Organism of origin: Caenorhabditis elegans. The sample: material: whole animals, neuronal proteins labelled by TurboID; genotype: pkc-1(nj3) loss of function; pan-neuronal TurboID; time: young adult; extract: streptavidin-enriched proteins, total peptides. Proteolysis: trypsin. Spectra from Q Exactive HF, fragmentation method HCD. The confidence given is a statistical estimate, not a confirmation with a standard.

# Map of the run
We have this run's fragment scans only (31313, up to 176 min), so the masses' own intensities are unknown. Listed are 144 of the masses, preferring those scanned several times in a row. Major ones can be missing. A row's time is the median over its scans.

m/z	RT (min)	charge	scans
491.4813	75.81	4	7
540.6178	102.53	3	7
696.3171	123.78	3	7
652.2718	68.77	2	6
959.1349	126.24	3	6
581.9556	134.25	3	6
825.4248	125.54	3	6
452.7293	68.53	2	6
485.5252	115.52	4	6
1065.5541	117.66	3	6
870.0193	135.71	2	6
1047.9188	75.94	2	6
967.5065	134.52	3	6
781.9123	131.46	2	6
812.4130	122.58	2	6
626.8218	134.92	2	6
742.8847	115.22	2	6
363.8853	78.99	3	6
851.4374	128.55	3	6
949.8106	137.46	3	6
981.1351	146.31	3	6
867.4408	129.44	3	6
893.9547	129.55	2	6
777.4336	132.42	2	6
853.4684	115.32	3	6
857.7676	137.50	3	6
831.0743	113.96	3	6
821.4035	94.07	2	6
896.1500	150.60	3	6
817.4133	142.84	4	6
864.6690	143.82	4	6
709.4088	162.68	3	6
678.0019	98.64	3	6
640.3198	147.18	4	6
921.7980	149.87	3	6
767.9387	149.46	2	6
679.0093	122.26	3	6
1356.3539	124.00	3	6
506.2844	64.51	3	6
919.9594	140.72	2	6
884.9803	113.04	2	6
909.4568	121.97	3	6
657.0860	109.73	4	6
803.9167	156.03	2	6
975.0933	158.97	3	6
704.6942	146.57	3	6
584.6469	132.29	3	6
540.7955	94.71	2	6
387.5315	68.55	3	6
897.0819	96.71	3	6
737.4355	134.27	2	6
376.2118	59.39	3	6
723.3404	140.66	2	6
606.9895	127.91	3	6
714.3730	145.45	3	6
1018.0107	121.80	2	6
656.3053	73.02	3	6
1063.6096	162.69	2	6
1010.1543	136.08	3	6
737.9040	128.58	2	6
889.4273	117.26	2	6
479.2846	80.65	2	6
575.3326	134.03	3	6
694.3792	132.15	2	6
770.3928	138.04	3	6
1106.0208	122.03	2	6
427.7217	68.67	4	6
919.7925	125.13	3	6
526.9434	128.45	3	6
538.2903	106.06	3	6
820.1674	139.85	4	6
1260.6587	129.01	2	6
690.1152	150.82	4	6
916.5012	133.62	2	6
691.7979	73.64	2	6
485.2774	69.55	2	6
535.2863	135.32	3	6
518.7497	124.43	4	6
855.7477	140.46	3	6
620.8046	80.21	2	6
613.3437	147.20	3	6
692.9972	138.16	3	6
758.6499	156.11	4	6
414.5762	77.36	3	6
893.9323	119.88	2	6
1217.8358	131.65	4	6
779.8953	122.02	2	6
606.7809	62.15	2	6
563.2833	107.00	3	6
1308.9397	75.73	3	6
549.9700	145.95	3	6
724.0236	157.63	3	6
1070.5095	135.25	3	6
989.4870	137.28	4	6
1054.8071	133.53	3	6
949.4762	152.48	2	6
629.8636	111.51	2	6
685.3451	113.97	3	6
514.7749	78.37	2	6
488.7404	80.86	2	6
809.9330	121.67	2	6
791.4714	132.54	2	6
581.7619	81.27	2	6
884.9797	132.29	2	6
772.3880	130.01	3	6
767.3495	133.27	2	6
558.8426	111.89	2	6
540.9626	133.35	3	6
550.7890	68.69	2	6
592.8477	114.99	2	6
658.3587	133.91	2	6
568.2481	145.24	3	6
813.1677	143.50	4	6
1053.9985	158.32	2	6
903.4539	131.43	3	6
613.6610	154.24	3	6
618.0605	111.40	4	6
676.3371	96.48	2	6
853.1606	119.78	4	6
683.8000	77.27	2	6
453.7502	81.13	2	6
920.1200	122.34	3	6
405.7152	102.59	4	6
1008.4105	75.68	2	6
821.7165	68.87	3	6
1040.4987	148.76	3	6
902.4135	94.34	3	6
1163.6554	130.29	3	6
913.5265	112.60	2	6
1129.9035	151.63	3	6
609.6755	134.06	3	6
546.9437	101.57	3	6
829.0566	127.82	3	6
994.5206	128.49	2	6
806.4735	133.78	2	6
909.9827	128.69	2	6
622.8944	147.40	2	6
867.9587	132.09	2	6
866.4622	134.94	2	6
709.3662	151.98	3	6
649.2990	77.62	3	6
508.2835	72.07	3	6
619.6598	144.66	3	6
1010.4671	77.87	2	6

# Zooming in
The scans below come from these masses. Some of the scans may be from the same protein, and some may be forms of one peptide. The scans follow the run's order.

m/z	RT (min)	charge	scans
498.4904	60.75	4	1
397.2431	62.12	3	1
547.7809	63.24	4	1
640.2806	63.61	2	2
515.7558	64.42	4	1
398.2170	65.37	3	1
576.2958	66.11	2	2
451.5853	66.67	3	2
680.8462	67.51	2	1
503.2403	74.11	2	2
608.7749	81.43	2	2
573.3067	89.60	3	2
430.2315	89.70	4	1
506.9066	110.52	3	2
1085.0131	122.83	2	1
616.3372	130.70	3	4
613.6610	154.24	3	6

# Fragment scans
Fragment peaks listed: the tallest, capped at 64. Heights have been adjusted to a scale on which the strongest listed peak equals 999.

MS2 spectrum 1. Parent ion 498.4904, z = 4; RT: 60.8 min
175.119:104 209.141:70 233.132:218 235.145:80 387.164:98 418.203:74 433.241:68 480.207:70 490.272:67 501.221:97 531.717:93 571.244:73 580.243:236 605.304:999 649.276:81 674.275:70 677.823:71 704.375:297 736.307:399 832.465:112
Matches:
- RVFSDVKPGTSSGGDHGC[Carbamidomethyl]K 90%
Protein: Probable elongation factor 1-beta/1-delta 2 (eef-1B.2, Q9U2H9)
Peak annotations: {"387.164": "y12+++", "490.272": "b4", "501.221": "y4", "531.717": "y11++", "571.244": "y12-H2O++", "580.243": "y12++", "605.304": "b5", "704.375": "b6", "832.465": "b7"}

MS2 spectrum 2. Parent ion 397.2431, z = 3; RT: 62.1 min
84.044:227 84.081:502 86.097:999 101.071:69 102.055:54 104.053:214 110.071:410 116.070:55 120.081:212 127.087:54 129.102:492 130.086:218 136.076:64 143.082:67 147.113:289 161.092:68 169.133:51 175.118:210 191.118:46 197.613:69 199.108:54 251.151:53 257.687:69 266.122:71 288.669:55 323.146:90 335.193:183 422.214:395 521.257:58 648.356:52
Matches:
- KKTAIEAISTK 90%
Protein: Oligomycin sensitivity conferral protein (atp-3, Q7JNG1)
Peak annotations: {"84.044": "immonium E-H2O", "84.081": "immonium K-NH3", "86.097": "immonium L/I", "102.055": "immonium E", "116.070": "y2-NH3++", "129.102": "b2++", "130.086": "y1-NH3", "147.113": "y1", "251.151": "y5-H2O++", "335.193": "y3", "648.356": "y6"}

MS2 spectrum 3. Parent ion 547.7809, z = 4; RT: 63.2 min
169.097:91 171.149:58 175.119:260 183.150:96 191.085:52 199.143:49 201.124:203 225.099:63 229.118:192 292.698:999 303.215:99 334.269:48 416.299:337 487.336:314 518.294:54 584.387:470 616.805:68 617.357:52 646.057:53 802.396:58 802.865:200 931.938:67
Matches:
- KVVEEEEIHSHGDDPALKR 90%
Protein: Anion exchange protein (abts-1, B3WFV9)
Peak annotations: {"169.097": "internal PA", "171.149": "internal VV-CO", "175.119": "y1", "199.143": "internal VV", "201.124": "internal VE-CO", "225.099": "internal HS", "229.118": "internal VE", "292.698": "y5++", "303.215": "y2", "416.299": "y3", "487.336": "y4", "584.387": "y5", "616.805": "y11++", "802.396": "y14++", "802.865": "b14++"}

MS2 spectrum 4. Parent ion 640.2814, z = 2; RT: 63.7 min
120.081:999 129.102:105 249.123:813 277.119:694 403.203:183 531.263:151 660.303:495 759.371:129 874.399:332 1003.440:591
Matches:
- FEEDVEQGGNR 99%
Protein: Anion exchange protein (abts-1, B3WFV9)
Peak annotations: {"120.081": "immonium F", "249.123": "a2", "277.119": "b2", "403.203": "y4", "531.263": "y5", "660.303": "y6", "759.371": "y7", "874.399": "y8", "1003.440": "y9"}

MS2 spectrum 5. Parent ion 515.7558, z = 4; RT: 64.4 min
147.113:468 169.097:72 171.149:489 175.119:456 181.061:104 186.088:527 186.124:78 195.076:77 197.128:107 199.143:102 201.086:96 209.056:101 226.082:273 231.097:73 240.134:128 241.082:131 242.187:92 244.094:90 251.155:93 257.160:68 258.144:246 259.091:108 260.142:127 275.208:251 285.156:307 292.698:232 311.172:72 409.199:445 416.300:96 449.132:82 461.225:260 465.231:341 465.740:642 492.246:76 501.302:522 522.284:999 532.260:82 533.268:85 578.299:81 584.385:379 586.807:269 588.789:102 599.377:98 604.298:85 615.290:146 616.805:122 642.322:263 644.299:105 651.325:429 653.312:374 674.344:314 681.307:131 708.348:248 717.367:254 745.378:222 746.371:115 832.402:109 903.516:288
Relative to scan 3, the neutral mass is about 128.10 Da lighter. Recurring here: that scan's y1, y3, y5, y5++ and y11++.
Matches:
- VVEEEEIHSHGDDPALKR 90%
Protein: Anion exchange protein (abts-1, B3WFV9)
Peak annotations: {"171.149": "a2", "175.119": "y1", "199.143": "b2", "292.698": "y5++", "416.300": "y3", "492.246": "y13+++", "584.385": "y5", "616.805": "y11++", "681.307": "b12++"}

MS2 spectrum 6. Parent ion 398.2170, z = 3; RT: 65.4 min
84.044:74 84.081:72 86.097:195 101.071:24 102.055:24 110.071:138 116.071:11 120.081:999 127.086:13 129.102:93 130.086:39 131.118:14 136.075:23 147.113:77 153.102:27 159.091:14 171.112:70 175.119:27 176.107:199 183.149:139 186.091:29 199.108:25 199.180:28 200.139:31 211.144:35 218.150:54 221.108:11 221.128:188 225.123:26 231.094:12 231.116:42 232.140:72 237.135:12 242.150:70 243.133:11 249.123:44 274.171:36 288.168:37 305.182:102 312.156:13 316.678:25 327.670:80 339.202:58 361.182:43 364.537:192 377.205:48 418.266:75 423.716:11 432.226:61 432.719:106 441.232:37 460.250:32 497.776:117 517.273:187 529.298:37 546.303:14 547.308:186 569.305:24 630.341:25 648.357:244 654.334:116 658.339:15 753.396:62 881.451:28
Matches:
- TPIQVHGVEGR 90%
Protein: Oligomycin sensitivity conferral protein (atp-3, Q7JNG1)
Peak annotations: {"84.044": "immonium E-H2O", "86.097": "immonium L/I", "101.071": "immonium Q", "102.055": "immonium E", "110.071": "immonium H", "171.112": "a2", "175.119": "y1", "199.108": "b2", "232.140": "y2", "327.670": "y6++", "339.202": "internal PIQ", "361.182": "y3", "364.537": "y10+++", "377.205": "y7++", "432.226": "y8-H2O++", "432.719": "y8-NH3++", "441.232": "y8++", "460.250": "y4", "497.776": "y9++", "517.273": "y5", "546.303": "y10++", "654.334": "y6", "753.396": "y7", "881.451": "y8"}

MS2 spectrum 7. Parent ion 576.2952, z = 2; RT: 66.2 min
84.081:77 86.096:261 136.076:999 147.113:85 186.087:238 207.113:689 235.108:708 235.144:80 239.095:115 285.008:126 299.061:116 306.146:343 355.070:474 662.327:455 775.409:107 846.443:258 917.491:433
Matches:
- YAAALYSAGHK 99%
Protein: Oligomycin sensitivity conferral protein (atp-3, Q7JNG1)
Peak annotations: {"84.081": "immonium K-NH3", "86.096": "immonium L/I", "136.076": "immonium Y", "147.113": "y1", "207.113": "a2", "235.108": "b2", "306.146": "b3", "662.327": "y6", "775.409": "y7", "846.443": "y8", "917.491": "y9"}

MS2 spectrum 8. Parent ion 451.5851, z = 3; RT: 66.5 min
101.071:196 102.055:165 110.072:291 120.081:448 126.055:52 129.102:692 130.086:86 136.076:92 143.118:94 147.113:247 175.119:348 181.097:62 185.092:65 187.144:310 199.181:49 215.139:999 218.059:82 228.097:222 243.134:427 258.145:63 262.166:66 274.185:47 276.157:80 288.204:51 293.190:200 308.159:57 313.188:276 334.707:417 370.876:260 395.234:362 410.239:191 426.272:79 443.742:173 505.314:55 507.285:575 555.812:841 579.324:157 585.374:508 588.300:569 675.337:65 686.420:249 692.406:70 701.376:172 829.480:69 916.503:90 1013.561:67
Matches:
- IEPPSKLPSQEK 99%
Protein: Anion exchange protein (abts-1, B3WFV9)
Peak annotations: {"101.071": "immonium Q", "102.055": "immonium E", "129.102": "y1-H2O", "130.086": "y1-NH3", "147.113": "y1", "215.139": "a2", "243.134": "b2", "258.145": "y2-H2O", "276.157": "y2", "313.188": "internal PSK", "370.876": "y10+++", "410.239": "internal PPSK", "426.272": "internal PSKL", "507.285": "y9++", "555.812": "y10++", "588.300": "y5", "701.376": "y6", "829.480": "y7", "916.503": "y8", "1013.561": "y9"}

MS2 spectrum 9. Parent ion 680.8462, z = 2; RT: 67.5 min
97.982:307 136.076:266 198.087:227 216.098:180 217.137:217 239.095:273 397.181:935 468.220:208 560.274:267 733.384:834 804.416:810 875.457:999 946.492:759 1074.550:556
Matches:
- GTGAGAAAAAAAAGASSK 90%
Protein: Protein pad-1 (pad-1, Q9XW10)
Peak annotations: {"198.087": "b3-H2O", "216.098": "b3", "397.181": "b6-H2O", "468.220": "b7-H2O", "733.384": "y9", "804.416": "y10", "875.457": "y11", "946.492": "y12", "1074.550": "y14"}

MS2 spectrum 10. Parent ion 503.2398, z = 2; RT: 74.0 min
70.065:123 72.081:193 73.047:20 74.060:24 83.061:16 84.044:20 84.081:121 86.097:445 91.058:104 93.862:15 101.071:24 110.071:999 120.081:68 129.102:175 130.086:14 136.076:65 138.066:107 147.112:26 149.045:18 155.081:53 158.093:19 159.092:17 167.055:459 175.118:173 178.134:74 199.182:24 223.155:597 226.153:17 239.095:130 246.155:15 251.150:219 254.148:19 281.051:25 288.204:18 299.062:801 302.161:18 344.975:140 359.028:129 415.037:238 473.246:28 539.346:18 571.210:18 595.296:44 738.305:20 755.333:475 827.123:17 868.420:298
Matches:
- HIC[Carbamidomethyl]C[Carbamidomethyl]FIR 99%
Protein: Anion exchange protein (abts-1, B3WFV9)
Peak annotations: {"86.097": "immonium L/I", "110.071": "immonium H", "120.081": "immonium F", "158.093": "y1-NH3", "175.118": "y1", "223.155": "a2", "251.150": "b2", "288.204": "y2", "571.210": "b4", "595.296": "y4", "738.305": "y5-NH3", "755.333": "y5", "868.420": "y6"}

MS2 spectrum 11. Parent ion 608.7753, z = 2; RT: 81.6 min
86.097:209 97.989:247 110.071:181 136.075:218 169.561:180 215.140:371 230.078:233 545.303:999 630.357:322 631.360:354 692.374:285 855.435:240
Matches:
- NSC[Carbamidomethyl]YFPSSVR 90%
Protein: Anion exchange protein (abts-1, B3WFV9)
Peak annotations: {"136.075": "immonium Y", "545.303": "y5", "692.374": "y6", "855.435": "y7"}

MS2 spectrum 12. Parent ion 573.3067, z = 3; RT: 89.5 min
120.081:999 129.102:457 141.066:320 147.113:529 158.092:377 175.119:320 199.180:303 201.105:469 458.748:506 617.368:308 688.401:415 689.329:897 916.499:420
Matches:
- TEAHLHIPMASGNVIK 90%
Protein: Anion exchange protein (abts-1, B3WFV9)
Peak annotations: {"129.102": "y1-H2O", "147.113": "y1", "458.748": "y9++", "617.368": "y6", "688.401": "y7", "689.329": "b6", "916.499": "y9"}

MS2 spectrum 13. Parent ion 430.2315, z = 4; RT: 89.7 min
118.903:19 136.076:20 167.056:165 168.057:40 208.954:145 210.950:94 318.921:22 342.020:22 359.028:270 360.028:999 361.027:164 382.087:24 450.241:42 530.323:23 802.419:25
Matches:
- TEAHLHIPMASGNVIK 60%
- anything else 40%
Protein: Anion exchange protein (abts-1, B3WFV9), if the peptide is right
Peak annotations: {"450.241": "b8++", "530.323": "y5", "802.419": "b7"}

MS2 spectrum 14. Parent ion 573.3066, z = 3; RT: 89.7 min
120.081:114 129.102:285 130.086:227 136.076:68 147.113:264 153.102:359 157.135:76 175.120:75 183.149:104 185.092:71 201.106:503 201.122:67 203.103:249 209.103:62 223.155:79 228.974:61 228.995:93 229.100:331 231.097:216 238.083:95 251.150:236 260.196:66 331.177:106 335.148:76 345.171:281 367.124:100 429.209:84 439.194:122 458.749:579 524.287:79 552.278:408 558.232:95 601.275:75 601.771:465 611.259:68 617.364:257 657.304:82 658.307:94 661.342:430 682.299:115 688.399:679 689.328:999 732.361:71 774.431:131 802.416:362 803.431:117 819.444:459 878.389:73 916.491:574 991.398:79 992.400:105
Same precursor as scan 12 and at about the same time. Recurring here: that scan's b6, y1, y6, y7, y9 and y9++.
Matches:
- TEAHLHIPMASGNVIK 99%
Protein: Anion exchange protein (abts-1, B3WFV9)
Peak annotations: {"129.102": "y1-H2O", "130.086": "y1-NH3", "147.113": "y1", "201.106": "internal PM-CO", "203.103": "a2", "209.103": "internal AH", "223.155": "internal HL-CO", "229.100": "internal PM", "231.097": "b2", "251.150": "internal HL", "260.196": "y2", "345.171": "b6++", "439.194": "b4", "458.749": "y9++", "552.278": "b5", "558.232": "internal PMASGN", "617.364": "y6", "661.342": "a6", "688.399": "y7", "689.328": "b6", "802.416": "b7", "819.444": "y8", "916.491": "y9"}

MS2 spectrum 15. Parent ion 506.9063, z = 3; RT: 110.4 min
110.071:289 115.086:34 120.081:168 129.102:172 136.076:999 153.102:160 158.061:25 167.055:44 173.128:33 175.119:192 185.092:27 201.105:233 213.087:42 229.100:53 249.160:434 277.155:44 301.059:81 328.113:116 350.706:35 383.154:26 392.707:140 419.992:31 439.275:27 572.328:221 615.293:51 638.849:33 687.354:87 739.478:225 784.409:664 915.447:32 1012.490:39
Matches:
- YLDDPMPDFHLR 99%
Protein: Anion exchange protein (abts-1, B3WFV9)
Peak annotations: {"110.071": "immonium H", "120.081": "immonium F", "136.076": "immonium Y", "175.119": "y1", "185.092": "internal DP-CO", "201.105": "internal PM-CO", "213.087": "internal DP", "229.100": "internal PM", "249.160": "a2", "277.155": "b2", "328.113": "internal DDP", "392.707": "y6++", "572.328": "y4", "687.354": "y5", "784.409": "y6", "915.447": "y7", "1012.490": "y8"}

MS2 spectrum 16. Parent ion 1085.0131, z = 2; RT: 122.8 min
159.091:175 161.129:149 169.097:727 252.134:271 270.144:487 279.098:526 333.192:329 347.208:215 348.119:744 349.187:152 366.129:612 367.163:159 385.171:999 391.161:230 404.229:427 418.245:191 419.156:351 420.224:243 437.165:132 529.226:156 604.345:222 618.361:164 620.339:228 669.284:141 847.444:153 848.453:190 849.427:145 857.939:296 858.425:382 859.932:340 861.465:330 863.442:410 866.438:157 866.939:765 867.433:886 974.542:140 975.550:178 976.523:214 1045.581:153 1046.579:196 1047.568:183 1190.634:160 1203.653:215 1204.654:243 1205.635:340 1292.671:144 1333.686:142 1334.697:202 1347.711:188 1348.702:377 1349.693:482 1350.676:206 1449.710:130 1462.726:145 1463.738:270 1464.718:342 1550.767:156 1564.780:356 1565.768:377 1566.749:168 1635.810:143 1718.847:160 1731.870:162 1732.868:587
Matches: unidentified

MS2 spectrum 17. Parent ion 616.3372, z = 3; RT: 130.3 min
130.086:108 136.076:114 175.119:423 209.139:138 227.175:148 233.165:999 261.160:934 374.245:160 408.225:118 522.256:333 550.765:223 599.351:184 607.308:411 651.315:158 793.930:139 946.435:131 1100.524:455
Matches:
- FIFLLLGPTGHGQQYR 99%
Protein: Anion exchange protein (abts-1, B3WFV9)
Peak annotations: {"136.076": "immonium Y", "175.119": "y1", "227.175": "internal LL", "233.165": "a2", "261.160": "b2", "374.245": "internal IFL", "408.225": "b3", "522.256": "y9++", "550.765": "y10++", "607.308": "y11++", "651.315": "y5", "793.930": "y14++", "946.435": "y8", "1100.524": "y10"}

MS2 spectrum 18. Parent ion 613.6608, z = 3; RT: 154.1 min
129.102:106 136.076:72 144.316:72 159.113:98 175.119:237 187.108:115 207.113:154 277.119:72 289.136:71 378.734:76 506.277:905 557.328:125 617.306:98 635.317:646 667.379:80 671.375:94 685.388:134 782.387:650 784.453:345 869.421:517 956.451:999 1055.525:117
Matches:
- LNKLESVVSSFESIMR 99%
Protein: Oligomycin sensitivity conferral protein (atp-3, Q7JNG1)
Peak annotations: {"159.113": "internal SV-CO", "175.119": "y1", "187.108": "internal SV", "277.119": "internal FE", "289.136": "y2-NH3", "506.277": "y4", "617.306": "y5-H2O", "635.317": "y5", "667.379": "b6-H2O", "685.388": "b6", "782.387": "y6", "784.453": "b7", "869.421": "y7", "956.451": "y8", "1055.525": "y9"}

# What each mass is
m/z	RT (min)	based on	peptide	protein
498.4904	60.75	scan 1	RVFSDVKPGTSSGGDHGC[Carbamidomethyl]K	eef-1B.2
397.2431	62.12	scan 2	KKTAIEAISTK	atp-3
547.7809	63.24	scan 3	KVVEEEEIHSHGDDPALKR	abts-1
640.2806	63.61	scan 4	FEEDVEQGGNR	abts-1
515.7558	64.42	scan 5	VVEEEEIHSHGDDPALKR	abts-1
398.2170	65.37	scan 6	TPIQVHGVEGR	atp-3
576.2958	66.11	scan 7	YAAALYSAGHK	atp-3
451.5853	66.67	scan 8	IEPPSKLPSQEK	abts-1
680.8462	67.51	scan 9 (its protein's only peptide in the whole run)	GTGAGAAAAAAAAGASSK	pad-1 (rests on one peptide)
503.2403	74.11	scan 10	HIC[Carbamidomethyl]C[Carbamidomethyl]FIR	abts-1
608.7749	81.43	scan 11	NSC[Carbamidomethyl]YFPSSVR	abts-1
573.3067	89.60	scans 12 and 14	TEAHLHIPMASGNVIK	abts-1
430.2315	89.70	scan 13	TEAHLHIPMASGNVIK (uncertain)	abts-1, if the peptide is right
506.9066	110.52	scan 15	YLDDPMPDFHLR	abts-1
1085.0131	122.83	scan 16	not assigned	-
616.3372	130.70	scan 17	FIFLLLGPTGHGQQYR	abts-1
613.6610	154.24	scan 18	LNKLESVVSSFESIMR	atp-3

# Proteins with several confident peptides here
- Scans 2, 6, 7 and 18: 4 peptides of Oligomycin sensitivity conferral protein (atp-3, Q7JNG1). These scans cover residues 44-65, 103-113 and 133-148 of its 228 residues.
- Scans 3, 4, 5, 8, 10, 11, 12, 14, 15 and 17: 9 peptides of Anion exchange protein (abts-1, B3WFV9). These scans cover residues 106-116, 351-357, 376-391, 444-455, 475-493, 766-775, 1053-1064 and 1096-1111 of its 1215 residues. Scan 13 may belong here too.